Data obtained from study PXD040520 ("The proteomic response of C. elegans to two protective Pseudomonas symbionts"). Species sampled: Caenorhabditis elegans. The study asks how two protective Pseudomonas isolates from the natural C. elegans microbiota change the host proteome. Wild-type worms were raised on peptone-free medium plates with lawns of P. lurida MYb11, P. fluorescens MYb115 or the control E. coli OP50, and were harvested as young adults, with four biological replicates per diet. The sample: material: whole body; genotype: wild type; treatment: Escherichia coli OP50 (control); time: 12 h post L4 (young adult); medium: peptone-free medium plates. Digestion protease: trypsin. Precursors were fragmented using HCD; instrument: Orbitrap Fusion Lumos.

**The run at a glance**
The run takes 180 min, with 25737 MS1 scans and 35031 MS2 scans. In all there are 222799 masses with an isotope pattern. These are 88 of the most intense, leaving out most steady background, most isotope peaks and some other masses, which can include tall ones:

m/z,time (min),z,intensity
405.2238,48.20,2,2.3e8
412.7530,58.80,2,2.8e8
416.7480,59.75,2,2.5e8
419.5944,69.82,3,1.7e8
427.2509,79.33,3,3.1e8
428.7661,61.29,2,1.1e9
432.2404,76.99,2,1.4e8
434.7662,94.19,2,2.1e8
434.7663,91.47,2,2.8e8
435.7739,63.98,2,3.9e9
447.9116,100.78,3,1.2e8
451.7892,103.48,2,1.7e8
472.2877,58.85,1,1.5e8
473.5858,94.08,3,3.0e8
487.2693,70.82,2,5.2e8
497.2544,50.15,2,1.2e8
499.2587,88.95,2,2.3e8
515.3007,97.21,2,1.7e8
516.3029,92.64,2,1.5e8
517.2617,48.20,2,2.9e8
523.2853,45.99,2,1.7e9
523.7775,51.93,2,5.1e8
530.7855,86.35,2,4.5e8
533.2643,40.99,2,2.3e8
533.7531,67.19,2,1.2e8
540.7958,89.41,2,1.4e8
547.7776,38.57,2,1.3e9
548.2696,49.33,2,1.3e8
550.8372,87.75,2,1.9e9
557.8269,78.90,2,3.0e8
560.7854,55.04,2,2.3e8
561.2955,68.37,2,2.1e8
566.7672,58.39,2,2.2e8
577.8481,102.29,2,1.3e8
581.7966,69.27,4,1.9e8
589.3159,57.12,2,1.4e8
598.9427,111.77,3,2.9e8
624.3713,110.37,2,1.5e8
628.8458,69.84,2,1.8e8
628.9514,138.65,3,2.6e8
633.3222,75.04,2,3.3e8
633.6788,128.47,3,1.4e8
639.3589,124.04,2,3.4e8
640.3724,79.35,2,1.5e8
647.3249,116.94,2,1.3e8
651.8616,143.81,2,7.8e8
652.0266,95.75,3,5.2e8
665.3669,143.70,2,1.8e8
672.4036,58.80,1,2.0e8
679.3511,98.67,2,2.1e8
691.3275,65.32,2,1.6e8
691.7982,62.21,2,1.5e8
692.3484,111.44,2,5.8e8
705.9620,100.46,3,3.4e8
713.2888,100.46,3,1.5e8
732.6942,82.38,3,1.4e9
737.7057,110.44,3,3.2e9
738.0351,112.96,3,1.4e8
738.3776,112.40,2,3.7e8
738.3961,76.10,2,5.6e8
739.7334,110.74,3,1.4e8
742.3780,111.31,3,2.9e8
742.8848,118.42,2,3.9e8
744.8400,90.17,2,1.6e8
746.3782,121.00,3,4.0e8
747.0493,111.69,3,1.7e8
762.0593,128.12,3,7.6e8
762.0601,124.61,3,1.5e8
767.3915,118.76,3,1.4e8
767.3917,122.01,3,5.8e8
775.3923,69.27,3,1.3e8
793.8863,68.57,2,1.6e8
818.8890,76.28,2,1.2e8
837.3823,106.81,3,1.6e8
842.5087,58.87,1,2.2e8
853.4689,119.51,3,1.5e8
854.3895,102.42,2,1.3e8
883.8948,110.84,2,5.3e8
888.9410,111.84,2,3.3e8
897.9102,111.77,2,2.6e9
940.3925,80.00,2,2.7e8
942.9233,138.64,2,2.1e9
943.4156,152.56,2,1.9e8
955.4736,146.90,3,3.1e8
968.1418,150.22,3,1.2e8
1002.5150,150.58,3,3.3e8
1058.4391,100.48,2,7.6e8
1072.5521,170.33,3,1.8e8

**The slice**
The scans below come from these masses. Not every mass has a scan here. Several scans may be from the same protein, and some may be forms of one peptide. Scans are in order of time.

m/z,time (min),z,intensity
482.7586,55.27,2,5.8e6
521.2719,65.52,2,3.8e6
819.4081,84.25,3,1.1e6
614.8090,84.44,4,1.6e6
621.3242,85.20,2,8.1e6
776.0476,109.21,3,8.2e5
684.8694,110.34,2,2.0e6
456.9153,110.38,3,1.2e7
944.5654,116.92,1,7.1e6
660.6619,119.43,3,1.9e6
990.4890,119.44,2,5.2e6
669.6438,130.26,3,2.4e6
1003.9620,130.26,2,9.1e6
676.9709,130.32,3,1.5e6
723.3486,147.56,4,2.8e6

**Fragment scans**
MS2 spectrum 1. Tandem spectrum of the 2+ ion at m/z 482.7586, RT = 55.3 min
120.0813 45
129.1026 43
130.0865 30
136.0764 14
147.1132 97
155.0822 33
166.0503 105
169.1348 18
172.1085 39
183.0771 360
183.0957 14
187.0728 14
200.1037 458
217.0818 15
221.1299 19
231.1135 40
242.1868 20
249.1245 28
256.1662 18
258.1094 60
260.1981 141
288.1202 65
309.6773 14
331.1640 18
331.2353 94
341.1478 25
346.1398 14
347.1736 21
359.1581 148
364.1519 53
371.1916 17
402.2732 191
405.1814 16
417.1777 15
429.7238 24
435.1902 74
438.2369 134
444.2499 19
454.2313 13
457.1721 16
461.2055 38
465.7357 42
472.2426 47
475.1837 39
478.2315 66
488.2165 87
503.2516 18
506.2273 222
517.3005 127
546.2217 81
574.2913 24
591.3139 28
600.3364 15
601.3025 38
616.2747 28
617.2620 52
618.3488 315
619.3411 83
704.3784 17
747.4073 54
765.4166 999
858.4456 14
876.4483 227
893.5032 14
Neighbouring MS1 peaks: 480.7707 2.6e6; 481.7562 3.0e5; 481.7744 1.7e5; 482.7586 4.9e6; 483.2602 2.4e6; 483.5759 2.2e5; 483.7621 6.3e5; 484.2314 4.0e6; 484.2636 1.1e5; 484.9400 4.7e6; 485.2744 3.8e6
Best candidate: none found

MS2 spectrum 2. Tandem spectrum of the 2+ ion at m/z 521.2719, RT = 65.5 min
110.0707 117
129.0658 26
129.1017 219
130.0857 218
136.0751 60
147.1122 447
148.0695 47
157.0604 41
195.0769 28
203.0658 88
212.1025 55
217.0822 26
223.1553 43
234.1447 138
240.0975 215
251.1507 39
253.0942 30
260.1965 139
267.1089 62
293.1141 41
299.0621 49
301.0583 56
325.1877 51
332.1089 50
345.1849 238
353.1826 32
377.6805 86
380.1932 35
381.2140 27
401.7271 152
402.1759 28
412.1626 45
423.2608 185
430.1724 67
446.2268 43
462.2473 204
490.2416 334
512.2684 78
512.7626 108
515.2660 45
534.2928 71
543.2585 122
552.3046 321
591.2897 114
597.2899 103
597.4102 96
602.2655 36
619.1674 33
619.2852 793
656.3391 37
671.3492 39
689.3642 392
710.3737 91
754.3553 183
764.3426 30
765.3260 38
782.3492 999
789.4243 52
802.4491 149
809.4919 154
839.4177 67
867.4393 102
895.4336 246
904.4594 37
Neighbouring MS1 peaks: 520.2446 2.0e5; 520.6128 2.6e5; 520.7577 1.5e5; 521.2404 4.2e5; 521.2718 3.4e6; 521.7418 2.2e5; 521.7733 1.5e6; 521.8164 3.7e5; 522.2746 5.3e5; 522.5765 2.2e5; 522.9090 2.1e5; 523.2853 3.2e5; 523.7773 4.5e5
Best candidate: [Gln->pyro-Glu]-QQLHEYIK
Posterior probability: 0.99
Other candidates: -
From: Nucleolar protein 56 (nol-56, Q21276)
Fragment ions:
ion	m/z
H immonium	110.0707
y1-H2O	129.1017
y1-NH3	130.0857
Y immonium	136.0751
y1	147.1122
a2	212.1025
int LH-CO	223.1553
b2	240.0975
int LH	251.1507
y2	260.1965
int HE	267.1089
int EY	293.1141
a3	325.1877
y5 2+	345.1849
b3	353.1826
int LHE	380.1932
y6 2+	401.7271
int HEY-H2O	412.1626
y3	423.2608
int HEY	430.1724
a4	462.2473
b4	490.2416
prec-H2O 2+	512.2684
prec-NH3 2+	512.7626
y4-H2O	534.2928
int LHEY	543.2585
y4	552.3046
a5	591.2897
b5	619.2852
y5-H2O	671.3492
y5	689.3642
a6	754.3553
b6-H2O	764.3426
b6-NH3	765.3260
b6	782.3492
y6	802.4491
a7	867.4393
b7	895.4336

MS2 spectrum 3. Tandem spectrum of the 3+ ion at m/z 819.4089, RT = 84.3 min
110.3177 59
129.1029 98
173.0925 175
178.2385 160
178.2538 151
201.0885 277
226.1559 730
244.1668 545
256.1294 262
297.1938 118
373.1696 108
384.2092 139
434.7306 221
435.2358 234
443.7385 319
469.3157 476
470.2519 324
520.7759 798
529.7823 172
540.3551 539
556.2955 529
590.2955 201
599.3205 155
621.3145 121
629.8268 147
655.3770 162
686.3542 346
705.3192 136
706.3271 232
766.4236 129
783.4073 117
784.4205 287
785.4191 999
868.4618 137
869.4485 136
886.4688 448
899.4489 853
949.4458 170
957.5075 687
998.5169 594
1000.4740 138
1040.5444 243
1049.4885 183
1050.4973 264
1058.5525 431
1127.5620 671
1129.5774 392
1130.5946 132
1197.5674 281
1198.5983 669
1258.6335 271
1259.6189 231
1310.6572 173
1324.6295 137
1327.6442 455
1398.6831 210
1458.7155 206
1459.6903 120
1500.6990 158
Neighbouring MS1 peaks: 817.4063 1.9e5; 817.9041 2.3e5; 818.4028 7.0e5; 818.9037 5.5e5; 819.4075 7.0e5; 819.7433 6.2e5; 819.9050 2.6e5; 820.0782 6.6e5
Best candidate: RLAEESVTATAEAEVDEDAPKPK
Posterior probability: 0.99
Other candidates: -
From: Nucleolar protein 56 (nol-56, Q21276)
Fragment ions:
ion	m/z
y1-H2O	129.1029
int TA	173.0925
int AE	201.0885
y2-H2O	226.1559
y2	244.1668
int APK	297.1938
b7-H2O 2+	384.2092
b8-H2O 2+	434.7306
b8-H2O 2+ 13C	435.2358
b8 2+	443.7385
y4	469.3157
b9-H2O 2+	470.2519
b10-H2O 2+	520.7759
b10 2+	529.7823
y5	540.3551
b11-H2O 2+	556.2955
b5	599.3205
b12-NH3 2+	621.3145
b12 2+	629.8268
y6	655.3770
b6	686.3542
y7-H2O	766.4236
y7	784.4205
b7	785.4191
b8-H2O	868.4618
b8-NH3	869.4485
b8	886.4688
y8	899.4489
b9	957.5075
y9	998.5169
b10-H2O	1040.5444
y20-H2O 2+	1049.4885
b10	1058.5525
y10	1127.5620
b11	1129.5774
y11	1198.5983
b12	1258.6335
y12	1327.6442
y13	1398.6831
b14	1458.7155

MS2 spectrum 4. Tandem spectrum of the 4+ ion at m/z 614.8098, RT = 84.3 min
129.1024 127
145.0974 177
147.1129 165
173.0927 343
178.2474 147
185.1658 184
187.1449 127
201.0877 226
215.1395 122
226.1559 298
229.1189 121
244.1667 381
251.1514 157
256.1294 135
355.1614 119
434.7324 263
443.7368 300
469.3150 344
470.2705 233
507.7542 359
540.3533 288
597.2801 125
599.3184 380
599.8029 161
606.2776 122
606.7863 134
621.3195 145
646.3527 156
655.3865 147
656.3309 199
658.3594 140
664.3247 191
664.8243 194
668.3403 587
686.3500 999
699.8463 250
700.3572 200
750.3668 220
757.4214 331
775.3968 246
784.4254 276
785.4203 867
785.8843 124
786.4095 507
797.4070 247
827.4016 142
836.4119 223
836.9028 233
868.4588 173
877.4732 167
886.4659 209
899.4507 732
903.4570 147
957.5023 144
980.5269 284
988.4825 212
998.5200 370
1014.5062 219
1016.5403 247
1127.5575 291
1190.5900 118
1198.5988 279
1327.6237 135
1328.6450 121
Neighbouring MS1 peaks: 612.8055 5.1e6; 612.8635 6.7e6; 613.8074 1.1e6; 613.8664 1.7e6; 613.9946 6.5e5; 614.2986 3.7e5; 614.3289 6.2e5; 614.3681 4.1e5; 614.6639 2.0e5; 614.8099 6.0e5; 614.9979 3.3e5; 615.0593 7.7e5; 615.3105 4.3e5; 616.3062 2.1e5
The same neutral mass as scan 3, in a different charge state and at about the same time. Shared peaks include that scan's y4, y5, y6, y7, y8, y9, y10 and y11.
Best candidate: RLAEESVTATAEAEVDEDAPKPK
Posterior probability: 0.99
Other candidates: -
From: Nucleolar protein 56 (nol-56, Q21276)
Fragment ions:
ion	m/z
y1-H2O	129.1024
int TA-CO	145.0974
y1	147.1129
int TA	173.0927
int AE	201.0877
y2-H2O	226.1559
int EV	229.1189
y2	244.1667
b8-H2O 2+	434.7324
b8 2+	443.7368
y4	469.3150
b4	470.2705
y5	540.3533
b5	599.3184
y11 2+	599.8029
y6	655.3865
b13-H2O 2+	656.3309
y12 2+	664.3247
y12 2+ 13C	664.8243
b6-H2O	668.3403
b6	686.3500
y13 2+	699.8463
y14 2+	750.3668
a7	757.4214
y7	784.4254
b7	785.4203
y15 2+	785.8843
y16-H2O 2+	827.4016
y16 2+	836.4119
b16 2+	836.9028
b8-H2O	868.4588
b8	886.4659
y8	899.4507
b9	957.5023
y9	998.5200
y10	1127.5575
y11	1198.5988

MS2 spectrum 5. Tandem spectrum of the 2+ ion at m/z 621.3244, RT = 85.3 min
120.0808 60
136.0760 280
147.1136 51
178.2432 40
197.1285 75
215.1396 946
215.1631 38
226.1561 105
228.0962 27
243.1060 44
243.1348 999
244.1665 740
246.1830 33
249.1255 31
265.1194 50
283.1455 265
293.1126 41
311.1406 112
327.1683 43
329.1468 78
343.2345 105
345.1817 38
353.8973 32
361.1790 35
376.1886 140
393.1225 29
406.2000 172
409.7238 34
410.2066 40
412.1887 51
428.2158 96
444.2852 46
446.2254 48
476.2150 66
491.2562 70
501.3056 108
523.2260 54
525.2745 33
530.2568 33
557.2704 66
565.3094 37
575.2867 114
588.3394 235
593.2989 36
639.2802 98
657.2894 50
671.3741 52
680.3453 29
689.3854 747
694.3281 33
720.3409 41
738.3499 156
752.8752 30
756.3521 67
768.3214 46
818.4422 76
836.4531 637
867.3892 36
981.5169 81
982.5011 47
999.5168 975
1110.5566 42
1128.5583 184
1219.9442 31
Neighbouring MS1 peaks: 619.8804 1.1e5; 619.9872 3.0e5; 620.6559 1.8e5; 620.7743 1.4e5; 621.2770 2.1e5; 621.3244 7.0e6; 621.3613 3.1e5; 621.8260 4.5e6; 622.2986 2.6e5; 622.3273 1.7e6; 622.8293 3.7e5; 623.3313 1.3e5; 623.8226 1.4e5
Best candidate: LEYFTSGTVPK
Posterior probability: 0.99
Other candidates: -
From: Nucleolar protein 56 (nol-56, Q21276)
Fragment ions:
ion	m/z
F immonium	120.0808
Y immonium	136.0760
y1	147.1136
int VP	197.1285
a2	215.1396
y2-H2O	226.1561
b2	243.1348
y2	244.1665
int FT	249.1255
int EY-CO	265.1194
int YF-CO	283.1455
int EY	293.1126
int YF	311.1406
y3	343.2345
b3	406.2000
y8-H2O 2+	409.7238
int YFT	412.1887
y4	444.2852
y9-H2O 2+	491.2562
y5	501.3056
y6	588.3394
y7-H2O	671.3741
y7	689.3854
y8-H2O	818.4422
y8	836.4531
y9-H2O	981.5169
y9-NH3	982.5011
y9	999.5168
y10-H2O	1110.5566
y10	1128.5583

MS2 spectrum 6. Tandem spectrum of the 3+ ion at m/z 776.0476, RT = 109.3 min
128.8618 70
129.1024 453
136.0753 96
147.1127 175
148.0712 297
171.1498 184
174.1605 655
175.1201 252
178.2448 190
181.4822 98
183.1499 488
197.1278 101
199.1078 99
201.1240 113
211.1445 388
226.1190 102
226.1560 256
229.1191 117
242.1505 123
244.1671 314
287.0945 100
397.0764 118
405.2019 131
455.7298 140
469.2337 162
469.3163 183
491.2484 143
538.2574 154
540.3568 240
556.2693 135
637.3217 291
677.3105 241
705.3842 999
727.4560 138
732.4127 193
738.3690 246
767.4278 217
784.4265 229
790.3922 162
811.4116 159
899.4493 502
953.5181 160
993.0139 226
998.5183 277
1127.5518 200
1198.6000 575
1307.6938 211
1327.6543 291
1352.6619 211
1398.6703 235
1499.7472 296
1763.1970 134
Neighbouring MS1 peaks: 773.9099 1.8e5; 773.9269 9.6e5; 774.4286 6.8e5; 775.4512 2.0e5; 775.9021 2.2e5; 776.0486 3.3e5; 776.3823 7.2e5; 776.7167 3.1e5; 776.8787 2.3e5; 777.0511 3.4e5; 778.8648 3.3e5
Compared with scan 3, the neutral mass is about 130.08 Da lighter. Shared peaks include scan 3's y5, y7, y8, y9, y10, y11, y12 and y13. Moved by the same mass: that scan's b5 to 469.2337 (b4 here), b6 to 556.2693 (b5 here).
Best candidate: [Delta:H(2)C(2)]-LAEESVTATAEAEVDEDAPKPK
Posterior probability: 0.85
Other candidates: -
From: Nucleolar protein 56 (nol-56, Q21276)
Fragment ions:
ion	m/z
y1-H2O	129.1024
y1	147.1127
a2	183.1499
int VT	201.1240
b2	211.1445
y2-H2O	226.1560
int EV	229.1191
y2	244.1671
b4	469.2337
y4	469.3163
y9-NH3 2+	491.2484
b5-H2O	538.2574
y5	540.3568
b5	556.2693
b6-H2O	637.3217
b7-H2O	738.3690
y7	784.4265
y8	899.4493
y9	998.5183
y10	1127.5518
y11	1198.6000
y12	1327.6543
y13	1398.6703
y14	1499.7472

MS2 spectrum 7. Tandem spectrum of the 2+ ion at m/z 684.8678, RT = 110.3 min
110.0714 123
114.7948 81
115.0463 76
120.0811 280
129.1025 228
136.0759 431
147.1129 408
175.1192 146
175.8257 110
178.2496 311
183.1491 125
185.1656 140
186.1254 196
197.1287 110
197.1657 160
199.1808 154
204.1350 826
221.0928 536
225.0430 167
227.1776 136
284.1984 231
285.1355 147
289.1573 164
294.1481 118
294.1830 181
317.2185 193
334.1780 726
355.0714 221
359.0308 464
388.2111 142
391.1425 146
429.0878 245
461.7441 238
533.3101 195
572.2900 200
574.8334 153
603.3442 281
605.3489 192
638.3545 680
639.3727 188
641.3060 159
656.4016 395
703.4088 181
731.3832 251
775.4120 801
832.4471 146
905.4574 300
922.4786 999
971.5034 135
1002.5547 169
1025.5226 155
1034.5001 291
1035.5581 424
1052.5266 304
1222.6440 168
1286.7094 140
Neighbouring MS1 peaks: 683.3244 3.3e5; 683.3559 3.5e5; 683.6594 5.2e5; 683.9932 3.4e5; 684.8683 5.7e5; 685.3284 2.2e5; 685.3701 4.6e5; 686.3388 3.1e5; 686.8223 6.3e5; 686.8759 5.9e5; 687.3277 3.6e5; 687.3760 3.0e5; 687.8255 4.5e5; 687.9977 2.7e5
Best candidate: YGLLFHSSFIGK
Posterior probability: 0.99
Other candidates: -
From: Nucleolar protein 56 (nol-56, Q21276)
Fragment ions:
ion	m/z
H immonium	110.0714
F immonium	120.0811
y1-H2O	129.1025
Y immonium	136.0759
y1	147.1129
y2-H2O	186.1254
int LL-CO	199.1808
y2	204.1350
b2	221.0928
int LL	227.1776
int GLL	284.1984
int FH	285.1355
y3	317.2185
b3	334.1780
y7 2+	388.2111
y8 2+	461.7441
y5-H2O	533.3101
y10 2+	574.8334
y11 2+	603.3442
y6	638.3545
b6	731.3832
y7	775.4120
b8	905.4574
y8	922.4786
b9-H2O	1034.5001
y9	1035.5581
b9	1052.5266
b11	1222.6440

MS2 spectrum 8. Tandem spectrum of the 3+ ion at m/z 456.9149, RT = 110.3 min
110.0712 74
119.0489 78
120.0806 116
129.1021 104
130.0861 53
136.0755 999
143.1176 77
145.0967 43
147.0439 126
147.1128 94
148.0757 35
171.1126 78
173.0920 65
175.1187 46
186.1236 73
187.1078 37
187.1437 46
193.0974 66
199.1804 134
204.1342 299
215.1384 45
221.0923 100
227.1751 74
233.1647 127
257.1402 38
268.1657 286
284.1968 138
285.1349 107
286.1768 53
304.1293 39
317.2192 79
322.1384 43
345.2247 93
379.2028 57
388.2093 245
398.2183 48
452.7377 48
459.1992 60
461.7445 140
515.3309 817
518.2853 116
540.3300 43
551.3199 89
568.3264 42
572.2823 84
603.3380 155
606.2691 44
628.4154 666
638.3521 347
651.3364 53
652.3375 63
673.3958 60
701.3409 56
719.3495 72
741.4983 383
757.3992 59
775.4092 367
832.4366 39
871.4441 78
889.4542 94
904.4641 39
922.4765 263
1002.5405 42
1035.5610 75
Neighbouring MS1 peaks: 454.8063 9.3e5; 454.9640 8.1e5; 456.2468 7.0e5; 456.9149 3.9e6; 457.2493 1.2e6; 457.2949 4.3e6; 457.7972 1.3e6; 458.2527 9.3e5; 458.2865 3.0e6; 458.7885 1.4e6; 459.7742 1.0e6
Same neutral mass as scan 7, in a different charge state and at about the same time. Shared peaks include that scan's y3, y6, y7, y7 2+, y8, y8 2+, y9 and y11 2+.
Best candidate: YGLLFHSSFIGK
Posterior probability: 0.99
Other candidates: -
From: Nucleolar protein 56 (nol-56, Q21276)
Fragment ions:
ion	m/z
H immonium	110.0712
F immonium	120.0806
y1-H2O	129.1021
y1-NH3	130.0861
Y immonium	136.0755
int GL-CO	143.1176
y1	147.1128
int GL	171.1126
y2-H2O	186.1236
y2-NH3	187.1078
a2	193.0974
int LL-CO	199.1804
y2	204.1342
b2	221.0923
int LL	227.1751
int FH-CO	257.1402
int GLL	284.1968
int FH	285.1349
int SSF-H2O	304.1293
y3	317.2192
int SSF	322.1384
y7-H2O 2+	379.2028
y7 2+	388.2093
int LFH	398.2183
y8-H2O 2+	452.7377
int FHSS	459.1992
y8 2+	461.7445
y9 2+	518.2853
y5	551.3199
y11 2+	603.3380
y6	638.3521
y7-H2O	757.3992
y7	775.4092
y8-H2O	904.4641
y8	922.4765
y9	1035.5610

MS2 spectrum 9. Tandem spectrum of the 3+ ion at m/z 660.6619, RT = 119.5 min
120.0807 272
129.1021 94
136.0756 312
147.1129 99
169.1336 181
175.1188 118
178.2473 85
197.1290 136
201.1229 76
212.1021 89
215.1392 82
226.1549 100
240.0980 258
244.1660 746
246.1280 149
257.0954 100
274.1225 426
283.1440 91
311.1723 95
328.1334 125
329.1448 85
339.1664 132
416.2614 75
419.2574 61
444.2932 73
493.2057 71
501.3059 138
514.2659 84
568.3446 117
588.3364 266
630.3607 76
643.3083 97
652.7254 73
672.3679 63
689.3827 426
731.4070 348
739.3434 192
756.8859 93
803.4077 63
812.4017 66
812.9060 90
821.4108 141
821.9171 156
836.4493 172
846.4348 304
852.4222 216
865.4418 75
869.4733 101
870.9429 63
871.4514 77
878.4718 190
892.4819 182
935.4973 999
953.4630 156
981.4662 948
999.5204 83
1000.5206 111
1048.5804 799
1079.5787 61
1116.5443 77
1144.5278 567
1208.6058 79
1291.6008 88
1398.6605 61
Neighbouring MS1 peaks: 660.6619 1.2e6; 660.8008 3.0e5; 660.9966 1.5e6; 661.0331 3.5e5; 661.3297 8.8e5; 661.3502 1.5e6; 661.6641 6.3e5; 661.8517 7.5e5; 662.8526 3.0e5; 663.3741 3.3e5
Relative to scan 5, this peptide measures about 738.33 Da heavier. Recurring here: scan 5's y1, y2, y5, y6, y7, y8 and y9. Shifted by that mass: that scan's b2 to 981.4662 (b8 here), b3 to 1144.5278 (b9 here).
Best candidate: [Gln->pyro-Glu]-QQVEDRLEYFTSGTVPK
Posterior probability: 0.99
Other candidates: -
From: Nucleolar protein 56 (nol-56, Q21276)
Fragment ions:
ion	m/z
F immonium	120.0807
y1-H2O	129.1021
Y immonium	136.0756
y1	147.1129
int VP-CO	169.1336
int VP	197.1290
int TV	201.1229
a2	212.1021
y2-H2O	226.1549
b2	240.0980
y2	244.1660
a3	311.1723
b3	339.1664
y5	501.3059
int EDRL	514.2659
y6	588.3364
y7	689.3827
b6	739.3434
y13 2+	756.8859
y14-H2O 2+	812.4017
y14-H2O 2+ 13C	812.9060
y14 2+	821.4108
y14 2+ 13C	821.9171
y8	836.4493
b7	852.4222
y15 2+	870.9429
y15 2+ 13C	871.4514
b8	981.4662
y9	999.5204
b9	1144.5278
b10	1291.6008

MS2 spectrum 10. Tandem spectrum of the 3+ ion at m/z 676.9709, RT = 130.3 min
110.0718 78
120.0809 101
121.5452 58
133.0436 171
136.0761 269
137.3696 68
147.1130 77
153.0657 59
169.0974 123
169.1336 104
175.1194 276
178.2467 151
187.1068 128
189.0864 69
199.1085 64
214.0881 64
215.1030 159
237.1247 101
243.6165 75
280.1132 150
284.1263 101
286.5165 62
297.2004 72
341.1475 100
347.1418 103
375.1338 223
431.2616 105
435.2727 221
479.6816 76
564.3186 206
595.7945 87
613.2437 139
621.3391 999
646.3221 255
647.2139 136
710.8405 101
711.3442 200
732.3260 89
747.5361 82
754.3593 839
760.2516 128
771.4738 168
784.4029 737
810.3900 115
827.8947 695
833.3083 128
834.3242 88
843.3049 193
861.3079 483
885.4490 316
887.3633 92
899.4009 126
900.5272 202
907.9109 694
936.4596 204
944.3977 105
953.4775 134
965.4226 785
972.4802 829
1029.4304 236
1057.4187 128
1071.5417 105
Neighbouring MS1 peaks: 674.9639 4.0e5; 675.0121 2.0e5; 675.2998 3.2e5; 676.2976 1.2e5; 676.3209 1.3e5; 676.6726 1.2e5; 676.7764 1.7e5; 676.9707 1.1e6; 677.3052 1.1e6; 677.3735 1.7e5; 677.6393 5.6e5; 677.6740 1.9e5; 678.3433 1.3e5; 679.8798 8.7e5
Best candidate: VDC[Carbamidomethyl]FSETPVSTYGEFLR and a sodium ion in place of a proton (+21.982 Da), position not fixed by the fragments
Posterior probability: 0.90
Other candidates: -
From: Nucleolar protein 56 (nol-56, Q21276)
Fragment ions:
ion	m/z
F immonium	120.0809
C(cam) immonium	133.0436
Y immonium	136.0761
y1	175.1194
a2	187.1068
int ST	189.0864
int TP	199.1085
b2	215.1030
a3	347.1418
b3	375.1338
y3	435.2727
y4	564.3186
y5	621.3391
y12 2+	710.8405
y13 2+	754.3593
b6	760.2516
y6	784.4029
y14 2+	827.8947
a7	833.3083
b7-H2O	843.3049
b7	861.3079
y7	885.4490
y15-NH3 2+	899.4009
y15 2+	907.9109
y16 2+	965.4226
y8	972.4802
a9	1029.4304
b9	1057.4187
y9	1071.5417

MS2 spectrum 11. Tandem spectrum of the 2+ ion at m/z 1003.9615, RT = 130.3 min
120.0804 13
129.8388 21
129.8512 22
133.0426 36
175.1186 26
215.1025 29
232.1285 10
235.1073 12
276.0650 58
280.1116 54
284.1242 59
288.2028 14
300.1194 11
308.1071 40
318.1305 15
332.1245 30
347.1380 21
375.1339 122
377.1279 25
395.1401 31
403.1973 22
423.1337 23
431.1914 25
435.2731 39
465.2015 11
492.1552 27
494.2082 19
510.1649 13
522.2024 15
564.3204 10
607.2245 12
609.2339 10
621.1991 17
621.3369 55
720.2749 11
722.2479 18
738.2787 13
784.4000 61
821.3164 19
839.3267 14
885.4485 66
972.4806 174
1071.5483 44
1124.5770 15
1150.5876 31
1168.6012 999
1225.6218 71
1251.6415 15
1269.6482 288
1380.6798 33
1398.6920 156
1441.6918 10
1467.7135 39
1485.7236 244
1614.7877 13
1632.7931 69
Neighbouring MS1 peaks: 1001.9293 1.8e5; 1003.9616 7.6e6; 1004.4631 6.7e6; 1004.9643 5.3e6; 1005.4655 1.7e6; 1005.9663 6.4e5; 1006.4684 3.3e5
Relative to scan 10, the neutral mass is about 21.98 Da lighter. The peaks in common include scan 10's y1, y3, y4, y5, y6, y7, y8 and y9. Moved by the same mass: that scan's b6 to 738.2787, b7 to 839.3267.
Best candidate: VDC[Carbamidomethyl]FSETPVSTYGEFLR
Posterior probability: 0.99
Other candidates: -
From: Nucleolar protein 56 (nol-56, Q21276)
Fragment ions:
ion	m/z
F immonium	120.0804
C(cam) immonium	133.0426
y1	175.1186
b2	215.1025
int FS	235.1073
int DC[Carbamidomethyl]	276.0650
int C[Carbamidomethyl]F-CO	280.1116
y2	288.2028
int SET-H2O	300.1194
int C[Carbamidomethyl]F	308.1071
int SET	318.1305
a3	347.1380
b3	375.1339
int C[Carbamidomethyl]FS-H2O	377.1279
int C[Carbamidomethyl]FS	395.1401
int DC[Carbamidomethyl]F	423.1337
y3	435.2731
int FSET	465.2015
a4	494.2082
int DC[Carbamidomethyl]FS	510.1649
b4	522.2024
y4	564.3204
b5	609.2339
y5	621.3369
b6	738.2787
y6	784.4000
b7-H2O	821.3164
b7	839.3267
y7	885.4485
y8	972.4806
y9	1071.5483
y10-H2O	1150.5876
y10	1168.6012
y11-H2O	1251.6415
y11	1269.6482
y12-H2O	1380.6798
y12	1398.6920
y13-H2O	1467.7135
y13	1485.7236
y14-H2O	1614.7877
y14	1632.7931

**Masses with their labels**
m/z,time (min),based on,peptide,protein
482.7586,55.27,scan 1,unknown,-
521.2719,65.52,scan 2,[Gln->pyro-Glu]-QQLHEYIK,nol-56
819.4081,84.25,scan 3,RLAEESVTATAEAEVDEDAPKPK,nol-56
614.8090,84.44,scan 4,RLAEESVTATAEAEVDEDAPKPK,nol-56
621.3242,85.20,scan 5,LEYFTSGTVPK,nol-56
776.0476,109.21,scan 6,[Delta:H(2)C(2)]-LAEESVTATAEAEVDEDAPKPK,nol-56
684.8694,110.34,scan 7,YGLLFHSSFIGK,nol-56
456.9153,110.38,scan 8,YGLLFHSSFIGK,nol-56
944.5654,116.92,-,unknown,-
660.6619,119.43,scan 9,[Gln->pyro-Glu]-QQVEDRLEYFTSGTVPK,nol-56
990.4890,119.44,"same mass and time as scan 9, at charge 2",[Gln->pyro-Glu]-QQVEDRLEYFTSGTVPK,nol-56
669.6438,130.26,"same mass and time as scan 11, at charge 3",VDC[Carbamidomethyl]FSETPVSTYGEFLR,nol-56
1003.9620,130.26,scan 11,VDC[Carbamidomethyl]FSETPVSTYGEFLR,nol-56
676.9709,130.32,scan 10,"VDC[Carbamidomethyl]FSETPVSTYGEFLR and a sodium ion in place of a proton (+21.982 Da), position not fixed by the fragments",nol-56
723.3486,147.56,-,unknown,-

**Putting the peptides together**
- Scans 2, 3, 4, 5, 6, 7, 8, 9, 10 and 11: 7 peptides of Nucleolar protein 56 (nol-56, Q21276). These scans cover residues 285-292, 354-365, 388-421 and 454-476 of its 486 residues.